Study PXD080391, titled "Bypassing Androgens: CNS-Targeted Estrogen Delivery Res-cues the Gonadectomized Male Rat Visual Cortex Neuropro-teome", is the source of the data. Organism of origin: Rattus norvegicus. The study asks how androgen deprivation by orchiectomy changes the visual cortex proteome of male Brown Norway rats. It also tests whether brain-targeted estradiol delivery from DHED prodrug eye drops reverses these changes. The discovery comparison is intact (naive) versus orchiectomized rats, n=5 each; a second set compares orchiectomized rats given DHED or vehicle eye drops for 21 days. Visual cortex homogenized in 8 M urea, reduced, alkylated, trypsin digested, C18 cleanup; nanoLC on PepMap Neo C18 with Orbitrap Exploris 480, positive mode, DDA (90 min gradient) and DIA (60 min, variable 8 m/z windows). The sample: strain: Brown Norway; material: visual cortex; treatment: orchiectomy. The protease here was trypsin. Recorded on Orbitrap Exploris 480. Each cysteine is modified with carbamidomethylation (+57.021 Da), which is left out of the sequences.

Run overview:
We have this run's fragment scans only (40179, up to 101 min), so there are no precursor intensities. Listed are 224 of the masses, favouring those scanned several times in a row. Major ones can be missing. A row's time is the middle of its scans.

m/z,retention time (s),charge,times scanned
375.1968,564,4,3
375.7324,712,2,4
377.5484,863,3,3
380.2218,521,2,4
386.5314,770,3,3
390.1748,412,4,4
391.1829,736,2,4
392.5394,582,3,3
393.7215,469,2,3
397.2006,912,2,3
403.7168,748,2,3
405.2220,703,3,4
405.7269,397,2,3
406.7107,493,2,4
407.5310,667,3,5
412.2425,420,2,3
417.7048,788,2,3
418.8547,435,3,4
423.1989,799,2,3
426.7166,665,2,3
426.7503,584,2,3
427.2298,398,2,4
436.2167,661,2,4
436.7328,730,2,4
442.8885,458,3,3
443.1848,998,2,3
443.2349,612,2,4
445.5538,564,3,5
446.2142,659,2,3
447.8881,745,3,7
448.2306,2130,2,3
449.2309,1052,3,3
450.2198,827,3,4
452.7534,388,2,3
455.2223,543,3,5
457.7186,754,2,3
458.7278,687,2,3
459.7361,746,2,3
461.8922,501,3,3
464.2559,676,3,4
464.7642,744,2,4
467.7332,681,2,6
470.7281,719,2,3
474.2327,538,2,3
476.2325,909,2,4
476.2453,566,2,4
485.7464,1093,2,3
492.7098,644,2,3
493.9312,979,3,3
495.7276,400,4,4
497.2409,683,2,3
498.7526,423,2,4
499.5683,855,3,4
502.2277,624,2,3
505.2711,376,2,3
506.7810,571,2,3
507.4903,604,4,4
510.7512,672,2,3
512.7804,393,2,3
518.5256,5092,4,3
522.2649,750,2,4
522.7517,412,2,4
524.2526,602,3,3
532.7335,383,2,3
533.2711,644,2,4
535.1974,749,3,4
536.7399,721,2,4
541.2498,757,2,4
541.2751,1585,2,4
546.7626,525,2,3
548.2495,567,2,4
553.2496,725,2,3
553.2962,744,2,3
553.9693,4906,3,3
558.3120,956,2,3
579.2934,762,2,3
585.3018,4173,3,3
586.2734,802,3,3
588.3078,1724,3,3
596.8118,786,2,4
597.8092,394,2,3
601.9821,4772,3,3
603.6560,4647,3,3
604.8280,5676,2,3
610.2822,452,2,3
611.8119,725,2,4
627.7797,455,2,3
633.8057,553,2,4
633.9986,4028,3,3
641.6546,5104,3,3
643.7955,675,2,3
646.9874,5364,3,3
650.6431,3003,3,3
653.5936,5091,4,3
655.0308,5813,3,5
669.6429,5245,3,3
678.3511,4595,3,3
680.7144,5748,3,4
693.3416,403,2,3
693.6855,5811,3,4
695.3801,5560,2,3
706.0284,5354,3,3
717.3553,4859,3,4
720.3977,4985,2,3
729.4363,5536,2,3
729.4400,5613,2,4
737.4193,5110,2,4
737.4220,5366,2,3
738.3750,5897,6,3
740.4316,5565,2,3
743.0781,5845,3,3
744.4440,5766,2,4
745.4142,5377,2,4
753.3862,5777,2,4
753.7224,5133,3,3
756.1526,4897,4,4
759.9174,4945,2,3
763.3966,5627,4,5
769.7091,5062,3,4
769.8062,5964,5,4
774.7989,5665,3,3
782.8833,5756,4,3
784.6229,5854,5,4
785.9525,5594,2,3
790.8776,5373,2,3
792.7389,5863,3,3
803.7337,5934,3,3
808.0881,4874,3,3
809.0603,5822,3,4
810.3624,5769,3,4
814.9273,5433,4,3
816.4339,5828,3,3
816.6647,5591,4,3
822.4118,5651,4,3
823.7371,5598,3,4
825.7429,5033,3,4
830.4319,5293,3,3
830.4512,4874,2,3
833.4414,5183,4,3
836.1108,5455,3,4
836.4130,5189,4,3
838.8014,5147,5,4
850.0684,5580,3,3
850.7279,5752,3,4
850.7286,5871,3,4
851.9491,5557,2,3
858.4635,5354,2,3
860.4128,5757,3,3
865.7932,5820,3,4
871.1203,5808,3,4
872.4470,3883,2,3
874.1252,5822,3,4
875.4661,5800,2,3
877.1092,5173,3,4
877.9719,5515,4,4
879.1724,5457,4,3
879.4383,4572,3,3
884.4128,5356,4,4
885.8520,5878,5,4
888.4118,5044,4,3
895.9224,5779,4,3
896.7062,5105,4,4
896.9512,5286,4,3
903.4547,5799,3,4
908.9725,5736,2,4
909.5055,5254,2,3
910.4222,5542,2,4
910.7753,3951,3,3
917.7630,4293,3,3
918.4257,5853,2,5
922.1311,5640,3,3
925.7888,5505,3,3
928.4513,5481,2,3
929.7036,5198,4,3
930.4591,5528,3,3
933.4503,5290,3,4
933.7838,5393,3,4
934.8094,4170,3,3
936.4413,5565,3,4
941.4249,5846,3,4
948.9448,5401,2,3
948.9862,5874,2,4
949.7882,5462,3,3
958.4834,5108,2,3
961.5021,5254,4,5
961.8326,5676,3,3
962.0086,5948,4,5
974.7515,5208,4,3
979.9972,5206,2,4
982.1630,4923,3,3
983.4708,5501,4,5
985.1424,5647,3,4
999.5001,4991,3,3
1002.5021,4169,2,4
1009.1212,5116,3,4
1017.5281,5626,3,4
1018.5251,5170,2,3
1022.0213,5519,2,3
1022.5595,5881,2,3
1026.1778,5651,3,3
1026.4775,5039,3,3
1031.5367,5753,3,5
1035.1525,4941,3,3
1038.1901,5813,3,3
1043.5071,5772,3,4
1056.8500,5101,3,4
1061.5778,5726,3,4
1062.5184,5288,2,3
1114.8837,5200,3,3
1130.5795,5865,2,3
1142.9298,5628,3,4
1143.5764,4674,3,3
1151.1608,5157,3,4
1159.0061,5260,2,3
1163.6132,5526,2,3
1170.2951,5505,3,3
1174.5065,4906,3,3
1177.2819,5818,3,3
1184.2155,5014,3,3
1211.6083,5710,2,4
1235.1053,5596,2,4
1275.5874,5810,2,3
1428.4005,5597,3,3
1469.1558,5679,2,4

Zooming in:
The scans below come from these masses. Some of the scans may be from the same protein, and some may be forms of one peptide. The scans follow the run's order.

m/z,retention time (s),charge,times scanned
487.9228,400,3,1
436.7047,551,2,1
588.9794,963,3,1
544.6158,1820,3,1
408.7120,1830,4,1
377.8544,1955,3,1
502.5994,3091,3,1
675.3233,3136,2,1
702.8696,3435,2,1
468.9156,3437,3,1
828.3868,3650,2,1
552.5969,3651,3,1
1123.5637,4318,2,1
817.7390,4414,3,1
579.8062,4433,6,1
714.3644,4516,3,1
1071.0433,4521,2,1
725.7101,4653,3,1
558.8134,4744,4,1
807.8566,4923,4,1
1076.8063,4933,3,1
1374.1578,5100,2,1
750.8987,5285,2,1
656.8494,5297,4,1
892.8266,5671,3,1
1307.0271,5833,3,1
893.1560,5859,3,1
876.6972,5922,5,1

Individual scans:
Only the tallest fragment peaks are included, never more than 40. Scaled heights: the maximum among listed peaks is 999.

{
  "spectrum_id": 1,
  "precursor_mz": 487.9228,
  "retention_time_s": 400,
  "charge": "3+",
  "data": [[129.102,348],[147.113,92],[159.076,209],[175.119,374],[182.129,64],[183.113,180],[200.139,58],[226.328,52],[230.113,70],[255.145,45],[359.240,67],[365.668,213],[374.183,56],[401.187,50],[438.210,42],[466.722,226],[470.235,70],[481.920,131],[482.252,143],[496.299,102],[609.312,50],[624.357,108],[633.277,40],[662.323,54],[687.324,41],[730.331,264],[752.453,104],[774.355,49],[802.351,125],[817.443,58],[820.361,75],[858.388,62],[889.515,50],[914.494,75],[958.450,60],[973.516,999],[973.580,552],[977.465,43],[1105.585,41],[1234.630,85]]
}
Peak labels: y1 (175.12), y3 (359.24), y4 (496.30), y5 (624.36), y6 (752.45), y7 (889.52), y9 (1105.59), y10 (1234.63), a2 (200.14), p-H2O+++ (481.92), p-NH3+++ (482.25)
Proposed peptide: QVEESHKQHLAR, 0.99

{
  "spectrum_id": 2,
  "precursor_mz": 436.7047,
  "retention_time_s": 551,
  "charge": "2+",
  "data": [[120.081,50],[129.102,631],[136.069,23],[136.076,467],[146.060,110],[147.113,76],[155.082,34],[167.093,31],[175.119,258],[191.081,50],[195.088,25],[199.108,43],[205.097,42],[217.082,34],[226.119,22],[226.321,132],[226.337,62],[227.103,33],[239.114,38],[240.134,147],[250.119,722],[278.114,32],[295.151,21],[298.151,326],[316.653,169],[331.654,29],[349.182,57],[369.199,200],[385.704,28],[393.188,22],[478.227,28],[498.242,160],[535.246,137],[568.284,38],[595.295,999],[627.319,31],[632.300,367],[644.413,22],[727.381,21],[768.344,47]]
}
Peak labels: y1 (175.12), y3 (369.20), y4 (498.24), y5 (595.30), y5++ (298.15), b2 (278.11), y2-NH3 (295.15), a2 (250.12), GH-CO internal (167.09), GH internal (195.09), PE-CO internal (199.11), PE internal (227.10), imm(Y) (136.08)
Proposed peptide: NYPEGHR, 0.99

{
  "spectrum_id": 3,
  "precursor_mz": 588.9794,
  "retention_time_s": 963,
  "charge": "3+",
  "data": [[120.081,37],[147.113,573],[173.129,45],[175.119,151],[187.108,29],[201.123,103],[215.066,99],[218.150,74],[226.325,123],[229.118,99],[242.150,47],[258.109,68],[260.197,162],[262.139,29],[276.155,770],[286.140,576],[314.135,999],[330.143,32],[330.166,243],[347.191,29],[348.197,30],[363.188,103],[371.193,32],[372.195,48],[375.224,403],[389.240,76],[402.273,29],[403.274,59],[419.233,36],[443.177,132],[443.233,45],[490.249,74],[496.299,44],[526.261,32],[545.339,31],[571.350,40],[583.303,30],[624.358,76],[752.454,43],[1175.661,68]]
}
Against scan 1, this peptide measures about 303.17 Da heavier. Shared peaks include scan 1's y1, y4, y5 and y6.
Peak labels: y1 (175.12), y4 (496.30), y5 (624.36), y6 (752.45), p-NH3+++ (583.30), imm(F) (120.08)
Proposed peptide: FRQVEESHKQHLAR, 0.90

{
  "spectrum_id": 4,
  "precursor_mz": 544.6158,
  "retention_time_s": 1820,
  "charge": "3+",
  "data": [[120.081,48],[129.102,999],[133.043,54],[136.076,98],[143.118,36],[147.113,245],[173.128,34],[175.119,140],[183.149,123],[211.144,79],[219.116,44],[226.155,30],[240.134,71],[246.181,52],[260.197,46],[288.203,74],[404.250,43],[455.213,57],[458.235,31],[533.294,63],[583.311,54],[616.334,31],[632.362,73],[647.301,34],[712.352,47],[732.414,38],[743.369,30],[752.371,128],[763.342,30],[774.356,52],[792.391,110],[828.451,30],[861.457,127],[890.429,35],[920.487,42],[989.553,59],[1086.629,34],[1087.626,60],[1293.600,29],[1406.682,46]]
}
Peak labels: y1 (147.11), y2 (246.18), y4 (404.25), y5 (533.29), y6 (632.36), y7 (792.39), y8 (920.49), y11 (1293.60), y11++ (647.30), y12 (1406.68), y13++ (752.37), b2 (226.16), b5 (583.31), b6 (712.35), b13++ (743.37), y1-H2O (129.10), PLED internal (455.21), imm(C(cam)) (133.04)
Proposed peptide: KPLEDEKCVESAVK, 0.99

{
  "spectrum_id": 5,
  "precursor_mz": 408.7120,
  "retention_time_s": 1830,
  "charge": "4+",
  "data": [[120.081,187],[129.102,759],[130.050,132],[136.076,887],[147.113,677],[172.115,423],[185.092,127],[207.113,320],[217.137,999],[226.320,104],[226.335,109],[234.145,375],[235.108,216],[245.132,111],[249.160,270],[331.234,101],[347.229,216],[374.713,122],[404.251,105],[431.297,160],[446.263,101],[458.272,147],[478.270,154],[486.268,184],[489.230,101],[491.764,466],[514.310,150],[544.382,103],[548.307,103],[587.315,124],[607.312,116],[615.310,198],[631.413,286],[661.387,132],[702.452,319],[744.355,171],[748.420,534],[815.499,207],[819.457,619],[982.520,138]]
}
Peak labels: y1 (147.11), y4 (404.25), y1-H2O (129.10)
Proposed peptide: KPLEDEKCVESAVK, 0.60; alternatively anything else, 0.40
Probably co-isolated: LRDTEEMLSK/3 at m/z 407.88, with y2 (234.15), y3 (347.23), y4 (478.27), b4 (486.27), y5 (607.31), b5 (615.31), b6 (744.36)

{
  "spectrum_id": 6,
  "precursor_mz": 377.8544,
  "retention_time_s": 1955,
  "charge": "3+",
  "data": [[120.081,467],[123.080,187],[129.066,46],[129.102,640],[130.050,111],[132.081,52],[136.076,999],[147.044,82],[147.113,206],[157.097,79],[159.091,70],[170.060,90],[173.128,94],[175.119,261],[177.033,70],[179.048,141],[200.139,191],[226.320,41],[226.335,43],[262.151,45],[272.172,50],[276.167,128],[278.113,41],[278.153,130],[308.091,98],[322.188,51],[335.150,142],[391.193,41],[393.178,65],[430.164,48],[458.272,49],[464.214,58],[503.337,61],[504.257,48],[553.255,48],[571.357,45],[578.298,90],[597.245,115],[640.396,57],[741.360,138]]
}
Peak labels: y1 (147.11), y2 (278.15), y3 (393.18), y5 (578.30), y6 (741.36), b2 (278.11), b3 (391.19), y1-H2O (129.10), YGKD internal (464.21), imm(Y) (136.08)
Proposed peptide: YNLYGKDMK, 0.99

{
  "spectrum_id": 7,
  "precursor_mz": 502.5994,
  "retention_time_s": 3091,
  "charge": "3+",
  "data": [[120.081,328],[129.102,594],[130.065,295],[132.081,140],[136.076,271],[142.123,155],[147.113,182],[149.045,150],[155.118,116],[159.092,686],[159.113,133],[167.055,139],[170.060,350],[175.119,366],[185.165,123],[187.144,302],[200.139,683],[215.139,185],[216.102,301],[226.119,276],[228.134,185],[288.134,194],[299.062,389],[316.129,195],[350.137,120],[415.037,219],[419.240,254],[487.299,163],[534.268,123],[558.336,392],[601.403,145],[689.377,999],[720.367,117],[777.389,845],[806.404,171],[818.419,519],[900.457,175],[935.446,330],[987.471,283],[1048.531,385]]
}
Peak labels: y1 (147.11), y6 (806.40), y7 (935.45), y8 (1048.53), b2 (215.14), y1-H2O (129.10), a2 (187.14), imm(W) (159.09)
Proposed peptide: LTGSVLEDTWKEK, 0.90
Probably co-isolated: WEMAAQLR/2 at m/z 502.75, with y1 (175.12), b2 (316.13), y4 (487.30), y5 (558.34), y6 (689.38), y7 (818.42)

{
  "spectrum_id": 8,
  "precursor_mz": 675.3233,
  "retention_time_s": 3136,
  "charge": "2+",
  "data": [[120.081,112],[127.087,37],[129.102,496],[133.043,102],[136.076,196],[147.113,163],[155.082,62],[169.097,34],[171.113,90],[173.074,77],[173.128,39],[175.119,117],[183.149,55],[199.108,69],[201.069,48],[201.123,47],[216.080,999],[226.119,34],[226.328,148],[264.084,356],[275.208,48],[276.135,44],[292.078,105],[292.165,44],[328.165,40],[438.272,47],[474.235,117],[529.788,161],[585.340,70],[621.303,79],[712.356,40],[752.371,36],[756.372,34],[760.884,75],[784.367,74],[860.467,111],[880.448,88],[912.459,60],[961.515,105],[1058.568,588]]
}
Peak labels: y1 (147.11), y2 (275.21), y3 (438.27), y4 (585.34), y6 (860.47), y7 (961.52), y8 (1058.57), y8++ (529.79), b2 (292.08), y1-H2O (129.10), a1 (133.04), a2 (264.08), PT-CO internal (171.11), PT internal (199.11), FQ internal (276.14), YK internal (292.17), PTFQ internal (474.24), PTFQF internal (621.30), PTFQFY internal (784.37), imm(F) (120.08), imm(Y) (136.08)
Proposed peptide: CMPTFQFYKK, 0.99

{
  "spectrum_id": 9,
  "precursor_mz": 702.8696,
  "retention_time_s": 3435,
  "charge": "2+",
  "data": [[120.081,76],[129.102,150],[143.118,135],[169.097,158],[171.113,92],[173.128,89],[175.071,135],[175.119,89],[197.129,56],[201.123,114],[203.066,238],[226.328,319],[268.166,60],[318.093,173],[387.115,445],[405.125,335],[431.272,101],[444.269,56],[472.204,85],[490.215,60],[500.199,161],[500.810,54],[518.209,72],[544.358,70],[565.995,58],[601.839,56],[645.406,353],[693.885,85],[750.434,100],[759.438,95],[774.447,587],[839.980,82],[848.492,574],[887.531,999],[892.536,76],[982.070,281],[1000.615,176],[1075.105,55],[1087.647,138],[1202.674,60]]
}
Peak labels: y3 (431.27), y4 (544.36), y5 (645.41), y6 (774.45), y7 (887.53), y7++ (444.27), y8 (1000.62), y8++ (500.81), y9 (1087.65), y10 (1202.67), y10++ (601.84), b2 (203.07), b3 (318.09), b4 (405.13), b5 (518.21), y1-H2O (129.10), b4-H2O (387.12), b5-H2O (500.20), a2 (175.07), a5 (490.22), SI-CO internal (173.13), SI internal (201.12)
Proposed peptide: DSDSILETLQRK, 0.99

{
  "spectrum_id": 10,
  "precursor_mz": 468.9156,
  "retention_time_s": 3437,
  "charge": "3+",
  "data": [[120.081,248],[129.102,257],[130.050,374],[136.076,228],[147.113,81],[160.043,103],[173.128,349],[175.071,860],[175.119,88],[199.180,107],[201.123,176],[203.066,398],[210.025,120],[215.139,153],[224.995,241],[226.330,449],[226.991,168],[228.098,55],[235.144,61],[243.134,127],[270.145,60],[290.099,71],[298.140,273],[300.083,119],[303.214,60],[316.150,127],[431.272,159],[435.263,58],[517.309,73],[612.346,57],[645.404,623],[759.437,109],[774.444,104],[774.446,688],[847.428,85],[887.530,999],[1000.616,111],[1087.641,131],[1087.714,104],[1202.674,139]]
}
Same neutral mass as scan 9, at another charge and at about the same time. Shared peaks include that scan's b2, y3, y5, y6, y7, y8, y9 and y10.
Peak labels: y1 (147.11), y2 (303.21), y3 (431.27), y5 (645.40), y6 (774.45), y7 (887.53), y8 (1000.62), y9 (1087.64), y10 (1202.67), b2 (203.07), y1-H2O (129.10), y7-H2O++ (435.26), b3-H2O (300.08), a2 (175.07), a3 (290.10), SI-CO internal (173.13), SI internal (201.12), TL internal (215.14), LE internal (243.13), DSI-H2O internal (298.14), DSI internal (316.15)
Proposed peptide: DSDSILETLQRK, 0.99

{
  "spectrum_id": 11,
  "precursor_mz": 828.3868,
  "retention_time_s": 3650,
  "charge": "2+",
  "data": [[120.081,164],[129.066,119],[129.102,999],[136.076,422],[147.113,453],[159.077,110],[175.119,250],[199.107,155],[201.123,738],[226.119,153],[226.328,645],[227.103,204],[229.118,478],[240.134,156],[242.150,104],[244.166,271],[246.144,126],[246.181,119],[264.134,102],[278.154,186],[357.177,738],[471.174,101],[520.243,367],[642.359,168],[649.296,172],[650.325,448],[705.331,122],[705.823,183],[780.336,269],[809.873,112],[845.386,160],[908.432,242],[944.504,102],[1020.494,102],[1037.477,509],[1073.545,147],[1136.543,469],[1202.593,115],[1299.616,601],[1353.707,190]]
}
Peak labels: y1 (147.11), y2 (278.15), y5 (649.30), y6 (780.34), y7 (908.43), y8 (1037.48), y10 (1299.62), b2 (229.12), b3 (357.18), b4 (520.24), y1-H2O (129.10), y11-H2O++ (705.33), y11-NH3++ (705.82), a2 (201.12), LQ internal (242.15), imm(Y) (136.08)
Proposed peptide: DLQYVEKMENQMK, 0.90

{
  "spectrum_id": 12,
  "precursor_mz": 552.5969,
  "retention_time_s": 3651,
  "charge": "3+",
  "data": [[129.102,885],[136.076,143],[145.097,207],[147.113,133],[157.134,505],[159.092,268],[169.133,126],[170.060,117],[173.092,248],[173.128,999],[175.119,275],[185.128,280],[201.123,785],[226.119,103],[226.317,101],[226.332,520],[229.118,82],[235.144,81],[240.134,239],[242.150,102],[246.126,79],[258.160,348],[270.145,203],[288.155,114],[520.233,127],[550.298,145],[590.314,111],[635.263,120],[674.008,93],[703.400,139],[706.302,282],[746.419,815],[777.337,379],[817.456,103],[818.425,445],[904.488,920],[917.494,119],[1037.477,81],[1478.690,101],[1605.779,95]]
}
The same neutral mass as scan 11, at another charge and at about the same time. The peaks in common include that scan's b2, b4, y1 and y8.
Peak labels: y1 (147.11), y8 (1037.48), b2 (229.12), b4 (520.23), y1-H2O (129.10), a2 (201.12), imm(Y) (136.08)
Proposed peptide: DLQYVEKMENQMK, 0.90
Probably co-isolated: SISAPVIFDR/2 at m/z 552.81, with y1 (175.12), b3 (288.16), y4 (550.30), y6 (746.42), y7 (817.46), y8 (904.49)

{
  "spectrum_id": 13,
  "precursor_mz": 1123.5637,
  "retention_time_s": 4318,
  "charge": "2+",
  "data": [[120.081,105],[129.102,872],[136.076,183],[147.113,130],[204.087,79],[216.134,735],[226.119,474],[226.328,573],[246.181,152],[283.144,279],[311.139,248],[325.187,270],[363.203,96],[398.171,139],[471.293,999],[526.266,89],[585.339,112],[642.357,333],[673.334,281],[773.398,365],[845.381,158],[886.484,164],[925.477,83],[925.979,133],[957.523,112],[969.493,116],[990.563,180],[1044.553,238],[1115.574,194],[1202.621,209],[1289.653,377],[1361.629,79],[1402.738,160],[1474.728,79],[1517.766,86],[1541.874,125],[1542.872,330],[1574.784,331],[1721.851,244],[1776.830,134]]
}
Peak labels: y1 (147.11), y9 (990.56), y14 (1541.87), y1-H2O (129.10), imm(F) (120.08)
Proposed peptide: MADCGGLPQVVQPGKLTEAFK, 0.60; alternatively anything else, 0.40

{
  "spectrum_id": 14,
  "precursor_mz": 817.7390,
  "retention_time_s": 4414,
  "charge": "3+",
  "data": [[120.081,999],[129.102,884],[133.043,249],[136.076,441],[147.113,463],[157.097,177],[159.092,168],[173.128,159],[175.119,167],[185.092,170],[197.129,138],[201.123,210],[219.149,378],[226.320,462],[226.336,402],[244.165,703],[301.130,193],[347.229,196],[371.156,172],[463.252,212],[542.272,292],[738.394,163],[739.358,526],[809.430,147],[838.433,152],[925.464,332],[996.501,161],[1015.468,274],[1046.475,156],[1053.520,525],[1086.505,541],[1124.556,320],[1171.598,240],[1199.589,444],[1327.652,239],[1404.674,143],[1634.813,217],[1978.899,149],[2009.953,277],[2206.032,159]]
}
Peak labels: y1 (147.11), y5 (463.25), y7 (739.36), y8 (838.43), y9 (925.46), y10 (996.50), y11 (1053.52), y12 (1124.56), b2 (201.12), b9 (1015.47), b10 (1086.51), b11 (1199.59), b12 (1327.65), y1-H2O (129.10), a2 (173.13), a11 (1171.60), imm(F) (120.08)
Proposed peptide: LSELDDRADALQAGASVFESSAAK, 0.99

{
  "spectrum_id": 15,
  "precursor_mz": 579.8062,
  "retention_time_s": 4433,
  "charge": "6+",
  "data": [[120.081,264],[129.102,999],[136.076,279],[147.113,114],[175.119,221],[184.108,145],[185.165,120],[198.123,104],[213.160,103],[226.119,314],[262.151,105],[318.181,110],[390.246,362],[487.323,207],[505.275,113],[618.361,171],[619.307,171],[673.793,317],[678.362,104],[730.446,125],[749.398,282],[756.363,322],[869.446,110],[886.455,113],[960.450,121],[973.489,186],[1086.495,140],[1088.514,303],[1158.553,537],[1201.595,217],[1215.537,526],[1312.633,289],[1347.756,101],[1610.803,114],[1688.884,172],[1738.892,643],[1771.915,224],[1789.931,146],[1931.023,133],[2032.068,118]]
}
Peak labels: y1 (175.12), y3 (390.25), y4 (505.28), y5 (618.36), y6 (749.40), y7 (886.46), y8 (973.49), y9 (1088.51), y10 (1201.60), b16 (1931.02), b17 (2032.07), y11-NH3 (1312.63), b2-NH3 (226.12), imm(F) (120.08)
Proposed peptide: NKPLLFRPIMELHPEDTLQIDSHMLDSKR, 0.85; alternatively anything else, 0.15

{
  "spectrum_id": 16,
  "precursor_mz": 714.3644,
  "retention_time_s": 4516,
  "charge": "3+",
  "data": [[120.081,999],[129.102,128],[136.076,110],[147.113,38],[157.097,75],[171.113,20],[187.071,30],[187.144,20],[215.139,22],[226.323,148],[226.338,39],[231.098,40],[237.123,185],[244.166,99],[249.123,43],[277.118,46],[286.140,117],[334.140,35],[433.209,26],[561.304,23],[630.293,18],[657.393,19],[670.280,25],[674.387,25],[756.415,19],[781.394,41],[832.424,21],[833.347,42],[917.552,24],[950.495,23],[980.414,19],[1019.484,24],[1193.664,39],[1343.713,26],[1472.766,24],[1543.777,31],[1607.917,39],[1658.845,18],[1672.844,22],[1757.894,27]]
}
Peak labels: y2 (237.12), b2 (157.10), b3 (286.14), b4 (433.21), b10 (1019.48), b15++ (781.39), b7-H2O (630.29), b15-H2O (1543.78), b17-H2O (1757.89), a2 (129.10), GE internal (187.07), TI-CO internal (187.14), TI internal (215.14), TE internal (231.10), EF-CO internal (249.12), EF internal (277.12), GEF internal (334.14), imm(F) (120.08)
Proposed peptide: VGEFSGANKEKLEATITEFA, 0.90

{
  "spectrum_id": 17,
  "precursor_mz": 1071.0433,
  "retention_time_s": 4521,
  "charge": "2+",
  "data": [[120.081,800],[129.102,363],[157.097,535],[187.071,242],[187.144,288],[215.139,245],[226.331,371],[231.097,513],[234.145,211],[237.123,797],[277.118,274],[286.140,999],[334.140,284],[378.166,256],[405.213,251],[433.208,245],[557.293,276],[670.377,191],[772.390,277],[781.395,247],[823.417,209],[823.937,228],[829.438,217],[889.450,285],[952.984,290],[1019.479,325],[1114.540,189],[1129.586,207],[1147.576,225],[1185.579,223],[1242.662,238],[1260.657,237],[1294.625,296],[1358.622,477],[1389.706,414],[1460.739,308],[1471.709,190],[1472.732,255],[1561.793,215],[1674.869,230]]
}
Same neutral mass as scan 16, in a different charge state and at about the same time. Recurring here: scan 16's b2, b3, b4, b10, b15++ and y2.
Peak labels: y2 (237.12), b2 (157.10), b3 (286.14), b4 (433.21), b10 (1019.48), b11 (1147.58), b12 (1260.66), b13 (1389.71), b14 (1460.74), b15 (1561.79), b15++ (781.40), b16 (1674.87), b18++ (952.98), b15-H2O++ (772.39), a2 (129.10), a4 (405.21), GE internal (187.07), TI-CO internal (187.14), TI internal (215.14), TE internal (231.10), EF internal (277.12), GEF internal (334.14), TEF internal (378.17), imm(F) (120.08)
Proposed peptide: VGEFSGANKEKLEATITEFA, 0.99

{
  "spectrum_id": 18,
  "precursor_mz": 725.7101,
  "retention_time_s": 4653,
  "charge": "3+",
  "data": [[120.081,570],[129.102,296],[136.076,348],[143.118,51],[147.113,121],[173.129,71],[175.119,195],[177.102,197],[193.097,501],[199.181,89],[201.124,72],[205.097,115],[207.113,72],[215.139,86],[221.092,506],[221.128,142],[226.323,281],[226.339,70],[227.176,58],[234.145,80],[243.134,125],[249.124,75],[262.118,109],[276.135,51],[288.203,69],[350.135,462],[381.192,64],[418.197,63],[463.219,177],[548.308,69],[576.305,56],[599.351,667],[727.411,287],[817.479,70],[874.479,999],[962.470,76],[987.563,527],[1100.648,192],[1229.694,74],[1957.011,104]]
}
Peak labels: y1 (175.12), b5 (576.31), a2 (207.11), a5 (548.31), imm(F) (120.08)
Proposed peptide: SFLEVLDGKIDDLHDFRR, 0.60; alternatively anything else, 0.40
Probably co-isolated: GYELLFQPEVVR/2 at m/z 725.39, with b2 (221.09), b3 (350.14), b4 (463.22), y5 (599.35), y6 (727.41), y7 (874.48), y8 (987.56), y9 (1100.65), y10 (1229.69)

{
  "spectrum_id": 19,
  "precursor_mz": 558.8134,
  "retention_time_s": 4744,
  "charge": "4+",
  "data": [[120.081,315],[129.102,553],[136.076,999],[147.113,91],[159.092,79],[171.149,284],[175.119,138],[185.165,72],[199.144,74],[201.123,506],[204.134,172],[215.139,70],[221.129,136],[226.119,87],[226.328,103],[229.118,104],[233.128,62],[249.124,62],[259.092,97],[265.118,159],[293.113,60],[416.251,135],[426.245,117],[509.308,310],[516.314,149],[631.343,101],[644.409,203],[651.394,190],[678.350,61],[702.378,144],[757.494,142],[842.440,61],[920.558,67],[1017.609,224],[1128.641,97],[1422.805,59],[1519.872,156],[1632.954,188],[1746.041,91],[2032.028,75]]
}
Peak labels: y1 (175.12), y4 (426.25), y6 (651.39), y14 (1519.87), y15 (1632.95), y16 (1746.04), b2 (229.12), a2 (201.12)
Proposed peptide: DIEEIIDELRAGKVPKPGPR, 0.90
Probably co-isolated: YEEDKFYLEPYLKEVIR/4 at m/z 559.29, with b2 (293.11), y4 (516.31), y5 (644.41), y6 (757.49), y7 (920.56), y8 (1017.61), y11 (1422.81)

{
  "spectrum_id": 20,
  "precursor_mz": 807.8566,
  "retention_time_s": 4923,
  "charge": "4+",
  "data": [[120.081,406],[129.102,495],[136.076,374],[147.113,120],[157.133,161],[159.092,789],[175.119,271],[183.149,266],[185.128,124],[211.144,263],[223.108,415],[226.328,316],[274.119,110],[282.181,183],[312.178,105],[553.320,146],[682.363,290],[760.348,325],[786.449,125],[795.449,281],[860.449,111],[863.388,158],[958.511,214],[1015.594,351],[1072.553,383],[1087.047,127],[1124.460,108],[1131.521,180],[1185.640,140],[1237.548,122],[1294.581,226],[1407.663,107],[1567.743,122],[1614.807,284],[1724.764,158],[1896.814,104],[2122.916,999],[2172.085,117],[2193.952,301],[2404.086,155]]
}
Peak labels: y1 (175.12), y6 (760.35), y13 (1724.76), y15 (1896.81), y17 (2122.92), y18 (2193.95), y20 (2404.09), b3-H2O (274.12), PLA internal (282.18), imm(F) (120.08), imm(Y) (136.08), imm(W) (159.09)
Proposed peptide: FGSWMTDPLAPEGDNRVWYMDGYHNNR, 0.90
Probably co-isolated: IANDHSLNHEYLPILGLAEFR/3 at m/z 808.09, with b2 (185.13), y9 (1015.59), b10 (1131.52), b11 (1294.58), b12 (1407.66)

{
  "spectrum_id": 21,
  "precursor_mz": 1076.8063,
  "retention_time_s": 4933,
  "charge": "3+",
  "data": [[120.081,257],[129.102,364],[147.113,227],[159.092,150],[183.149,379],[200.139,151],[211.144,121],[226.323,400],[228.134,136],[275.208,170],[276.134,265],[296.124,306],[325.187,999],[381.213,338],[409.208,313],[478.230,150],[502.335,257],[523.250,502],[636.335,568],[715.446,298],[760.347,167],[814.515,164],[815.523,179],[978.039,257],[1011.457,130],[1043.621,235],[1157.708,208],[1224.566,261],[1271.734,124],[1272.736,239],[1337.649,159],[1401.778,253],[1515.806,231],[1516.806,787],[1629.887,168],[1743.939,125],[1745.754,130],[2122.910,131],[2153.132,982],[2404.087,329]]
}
Same neutral mass as scan 20, in a different charge state and at about the same time. Recurring here: scan 20's y6, y17 and y20.
Peak labels: y6 (760.35), y17 (2122.91), y20 (2404.09), imm(F) (120.08), imm(W) (159.09)
Proposed peptide: FGSWMTDPLAPEGDNRVWYMDGYHNNR, 0.60; alternatively anything else, 0.40

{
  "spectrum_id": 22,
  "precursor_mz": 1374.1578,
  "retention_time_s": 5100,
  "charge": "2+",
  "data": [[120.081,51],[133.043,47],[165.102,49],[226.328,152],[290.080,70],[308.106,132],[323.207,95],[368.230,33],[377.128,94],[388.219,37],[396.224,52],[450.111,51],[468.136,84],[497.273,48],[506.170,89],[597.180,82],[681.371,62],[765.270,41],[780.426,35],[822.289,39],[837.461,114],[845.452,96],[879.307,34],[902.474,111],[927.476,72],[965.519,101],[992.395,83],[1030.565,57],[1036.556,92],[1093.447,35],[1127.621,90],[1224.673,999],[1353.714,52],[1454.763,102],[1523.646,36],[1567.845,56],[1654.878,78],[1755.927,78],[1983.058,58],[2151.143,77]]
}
Peak labels: y4 (388.22), y9 (845.45), y10 (902.47), y11 (1030.57), y12 (1127.62), y13 (1224.67), y14 (1353.71), y15 (1454.76), y16 (1567.85), y17 (1654.88), y18 (1755.93), y21 (1983.06), y23 (2151.14), b2 (308.11), b3 (468.14), b4 (597.18), b6 (765.27), b7 (822.29), b8 (879.31), b9 (992.40), b10 (1093.45), b14 (1523.65), CE internal (290.08), PPK internal (323.21), PAGGL internal (396.22), CCE internal (450.11), PAGGLT internal (497.27), imm(F) (120.08), imm(C(cam)) (133.04)
Proposed peptide: FCCEPAGGLTSLTEPPKGPGFGVQAGL, 0.99

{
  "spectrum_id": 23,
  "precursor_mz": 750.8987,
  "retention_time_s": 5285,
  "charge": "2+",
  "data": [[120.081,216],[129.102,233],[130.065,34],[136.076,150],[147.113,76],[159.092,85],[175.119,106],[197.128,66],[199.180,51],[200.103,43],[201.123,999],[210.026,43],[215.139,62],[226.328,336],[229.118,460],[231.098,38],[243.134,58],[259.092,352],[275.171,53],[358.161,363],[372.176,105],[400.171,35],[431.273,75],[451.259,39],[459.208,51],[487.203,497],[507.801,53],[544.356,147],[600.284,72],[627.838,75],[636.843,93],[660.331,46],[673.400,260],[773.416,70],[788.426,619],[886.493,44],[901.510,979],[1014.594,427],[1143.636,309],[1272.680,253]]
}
Against scan 19, the neutral mass is about 731.44 Da lighter. Recurring here: that scan's b2. Shifted by that mass: that scan's y14 to 788.43 (y7 here), y15 to 901.51 (y8 here), y16 to 1014.59 (y9 here).
Peak labels: y1 (147.11), y3 (275.17), y4 (431.27), y5 (544.36), y6 (673.40), y7 (788.43), y8 (901.51), y8++ (451.26), y9 (1014.59), y9++ (507.80), y10 (1143.64), y11 (1272.68), y11++ (636.84), b2 (229.12), b3 (358.16), b4 (487.20), b5 (600.28), y1-H2O (129.10), y11-H2O++ (627.84), a2 (201.12), a4 (459.21), IE-CO internal (215.14), EE-CO internal (231.10), IE internal (243.13), EE internal (259.09), IEE internal (372.18)
Proposed peptide: DIEEIIDELRAGK, 0.99

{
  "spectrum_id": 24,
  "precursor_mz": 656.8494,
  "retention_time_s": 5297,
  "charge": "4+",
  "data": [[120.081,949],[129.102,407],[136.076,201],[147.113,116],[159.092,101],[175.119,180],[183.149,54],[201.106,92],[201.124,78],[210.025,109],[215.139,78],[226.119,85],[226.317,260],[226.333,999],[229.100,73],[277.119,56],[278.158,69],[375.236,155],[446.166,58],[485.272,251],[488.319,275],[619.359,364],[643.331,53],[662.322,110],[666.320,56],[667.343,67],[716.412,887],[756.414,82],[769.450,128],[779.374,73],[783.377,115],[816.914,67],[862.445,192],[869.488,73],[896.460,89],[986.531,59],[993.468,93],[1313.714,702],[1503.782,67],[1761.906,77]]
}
Peak labels: y1 (175.12), y3 (375.24), y4 (488.32), y5 (619.36), y6 (716.41), b7 (769.45), b15 (1761.91), PM-CO internal (201.11), VT internal (201.12), PM internal (229.10), FE internal (277.12), PNKYFE internal (779.37), imm(F) (120.08), imm(Y) (136.08)
Proposed peptide: LKDEGLLPNKYFEVDFPMIVTR, 0.90

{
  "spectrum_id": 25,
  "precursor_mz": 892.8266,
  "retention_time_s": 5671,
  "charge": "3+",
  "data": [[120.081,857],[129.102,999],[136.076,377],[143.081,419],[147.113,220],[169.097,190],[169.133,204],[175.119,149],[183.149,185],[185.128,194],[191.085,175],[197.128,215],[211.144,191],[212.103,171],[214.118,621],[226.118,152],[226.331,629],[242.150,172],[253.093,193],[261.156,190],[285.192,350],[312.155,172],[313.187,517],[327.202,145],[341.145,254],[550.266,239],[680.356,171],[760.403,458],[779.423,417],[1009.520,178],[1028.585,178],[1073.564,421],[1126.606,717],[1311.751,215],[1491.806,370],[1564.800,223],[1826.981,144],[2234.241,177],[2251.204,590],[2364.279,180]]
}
Peak labels: y1 (147.11), y2 (261.16), y5 (550.27), y7 (760.40), y16 (1826.98), y20 (2251.20), y21 (2364.28), b2 (143.08), b3 (214.12), b4 (313.19), y1-H2O (129.10), a4 (285.19), AAV internal (242.15)
Proposed peptide: AAAVLPVLDLAQRQNGWLPISAMNK, 0.90
Probably co-isolated: IANLMHVPPSLFTEPNEISQYLPIKEAVCEK/4 at m/z 892.71, with b2 (185.13), b6 (680.36), b7 (779.42), y9 (1073.56), y13 (1564.80)

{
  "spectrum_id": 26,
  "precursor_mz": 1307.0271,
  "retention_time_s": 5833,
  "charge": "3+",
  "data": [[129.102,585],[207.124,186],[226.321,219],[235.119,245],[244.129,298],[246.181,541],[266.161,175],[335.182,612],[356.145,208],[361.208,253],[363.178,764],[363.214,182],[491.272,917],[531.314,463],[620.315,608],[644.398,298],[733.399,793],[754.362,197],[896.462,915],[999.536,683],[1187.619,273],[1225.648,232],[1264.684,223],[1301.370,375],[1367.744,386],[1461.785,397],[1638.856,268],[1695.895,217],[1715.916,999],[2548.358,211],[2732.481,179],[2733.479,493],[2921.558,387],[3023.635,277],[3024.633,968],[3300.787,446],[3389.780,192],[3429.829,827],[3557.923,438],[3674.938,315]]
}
Peak labels: y2 (246.18), y3 (361.21), y5 (531.31), y5++ (266.16), y6 (644.40), y9 (999.54), y11 (1187.62), y27 (3023.64), b4 (363.18), b5 (491.27), b6 (620.32), b7 (733.40), b8 (896.46), b24 (2732.48), y16-H2O (1695.90), a4 (335.18), PH-CO internal (207.12), PH internal (235.12), DK internal (244.13), PEE internal (356.15), PHK internal (363.21), b24 isotope (2733.48), y27 isotope (3024.63)
Proposed peptide: AGPHKEIYPYVIQELRPTLNELGISTPEELGLDKV, 0.90

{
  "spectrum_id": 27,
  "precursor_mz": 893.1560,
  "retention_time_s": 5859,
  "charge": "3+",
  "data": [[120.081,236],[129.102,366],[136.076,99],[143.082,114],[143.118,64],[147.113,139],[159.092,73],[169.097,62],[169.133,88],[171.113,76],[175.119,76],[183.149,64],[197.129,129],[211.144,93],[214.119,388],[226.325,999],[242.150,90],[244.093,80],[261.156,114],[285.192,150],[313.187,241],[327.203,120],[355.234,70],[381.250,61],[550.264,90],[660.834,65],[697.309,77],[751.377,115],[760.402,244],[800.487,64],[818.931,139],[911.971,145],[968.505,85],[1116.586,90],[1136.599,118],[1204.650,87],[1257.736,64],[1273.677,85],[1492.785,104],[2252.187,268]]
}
Compared with scan 25, the neutral mass is about 0.99 Da heavier. Recurring here: scan 25's b2, b3, b4, y1, y2, y5 and y7. Moved by the same mass: scan 25's y20 to 2252.19.
Peak labels: y1 (147.11), y2 (261.16), y5 (550.26), y7 (760.40), y10 (1116.59), y20 (2252.19), b2 (143.08), b3 (214.12), b4 (313.19), y1-H2O (129.10), a4 (285.19), AAV internal (242.15), AAVL internal (355.23), AVLP internal (381.25), imm(W) (159.09)
Proposed peptide: AAAVLPVLDLAQRQN(+0.98)GWLPISAMNK, 0.80; alternatively anything else, 0.20

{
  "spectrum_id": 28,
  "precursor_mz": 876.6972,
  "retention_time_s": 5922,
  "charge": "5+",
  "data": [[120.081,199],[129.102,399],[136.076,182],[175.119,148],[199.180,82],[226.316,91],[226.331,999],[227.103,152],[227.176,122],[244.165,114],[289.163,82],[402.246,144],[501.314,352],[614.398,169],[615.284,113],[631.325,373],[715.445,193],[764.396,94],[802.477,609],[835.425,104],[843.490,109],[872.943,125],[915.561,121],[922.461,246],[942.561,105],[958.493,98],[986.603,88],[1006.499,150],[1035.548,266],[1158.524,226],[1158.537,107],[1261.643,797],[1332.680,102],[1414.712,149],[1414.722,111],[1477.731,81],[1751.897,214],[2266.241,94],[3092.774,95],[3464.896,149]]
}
Peak labels: -
Proposed peptide: unassigned

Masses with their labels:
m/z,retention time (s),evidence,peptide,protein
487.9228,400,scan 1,QVEESHKQHLAR,Olfm1
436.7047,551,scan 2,NYPEGHR,Ndufv2
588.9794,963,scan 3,FRQVEESHKQHLAR,Olfm1
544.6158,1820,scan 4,KPLEDEKCVESAVK,Gsta3
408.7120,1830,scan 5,KPLEDEKCVESAVK (uncertain),"Gsta3, if the peptide is right"
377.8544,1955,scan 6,YNLYGKDMK,Gsta3 (or a close relative)
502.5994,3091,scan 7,LTGSVLEDTWKEK,Paip1
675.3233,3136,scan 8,CMPTFQFYKK,Txn
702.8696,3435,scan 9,DSDSILETLQRK,Ndufv2
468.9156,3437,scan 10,DSDSILETLQRK,Ndufv2
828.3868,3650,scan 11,DLQYVEKMENQMK,Olfm1
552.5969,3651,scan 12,DLQYVEKMENQMK,Olfm1
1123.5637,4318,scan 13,MADCGGLPQVVQPGKLTEAFK (uncertain),"Ndrg3, if the peptide is right"
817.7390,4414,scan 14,LSELDDRADALQAGASVFESSAAK,Vamp1
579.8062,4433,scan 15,NKPLLFRPIMELHPEDTLQIDSHMLDSKR,Lcmt1
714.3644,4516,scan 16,VGEFSGANKEKLEATITEFA,Txn
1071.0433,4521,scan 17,VGEFSGANKEKLEATITEFA,Txn
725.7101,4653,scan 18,SFLEVLDGKIDDLHDFRR (uncertain),"Homer2, if the peptide is right"
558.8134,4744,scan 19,DIEEIIDELRAGKVPKPGPR,Ndufv2
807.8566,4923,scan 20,FGSWMTDPLAPEGDNRVWYMDGYHNNR,Olfm1
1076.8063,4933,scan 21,FGSWMTDPLAPEGDNRVWYMDGYHNNR (uncertain),"Olfm1, if the peptide is right"
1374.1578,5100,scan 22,FCCEPAGGLTSLTEPPKGPGFGVQAGL,Ndufv2
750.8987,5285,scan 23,DIEEIIDELRAGK,Ndufv2
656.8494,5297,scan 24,LKDEGLLPNKYFEVDFPMIVTR,Lcmt1
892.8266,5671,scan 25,AAAVLPVLDLAQRQNGWLPISAMNK,Ndufv2
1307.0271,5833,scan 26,AGPHKEIYPYVIQELRPTLNELGISTPEELGLDKV,Cox5a
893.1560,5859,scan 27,AAAVLPVLDLAQRQN(+0.98)GWLPISAMNK (uncertain),"Ndufv2, if the peptide is right"
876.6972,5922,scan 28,no label,-

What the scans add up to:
- Scans 1, 3, 11, 12 and 20: 4 peptides of Noelin (Olfm1, Q62609). These scans cover residues 118-130, 136-149 and 246-272 of its 485 residues. Scan 21 may belong here too.
- Scans 2, 9, 10, 19, 22, 23 and 25: 6 peptides of NADH dehydrogenase [ubiquinone] flavoprotein 2, mitochondrial (Ndufv2, P19234). These scans cover residues 68-99, 143-154, 199-218 and 222-248 of its 248 residues. Scan 27 may belong here too.
- Scans 4 and 6: 2 peptides of Glutathione S-transferase alpha-3 (Gsta3, P04904). These scans cover residues 79-87 and 205-218 of its 221 residues. 1 of the peptides could also come from a close relative. Scan 5 may belong here too.
- Scans 8, 16 and 17: 2 peptides of Thioredoxin (Txn, P11232). These scans cover residues 73-82 and 86-105 of its 105 residues.
- Scans 15 and 24: 2 peptides of Leucine carboxyl methyltransferase 1 (Lcmt1, Q6P4Z6). These scans cover residues 106-127 and 134-162 of its 332 residues.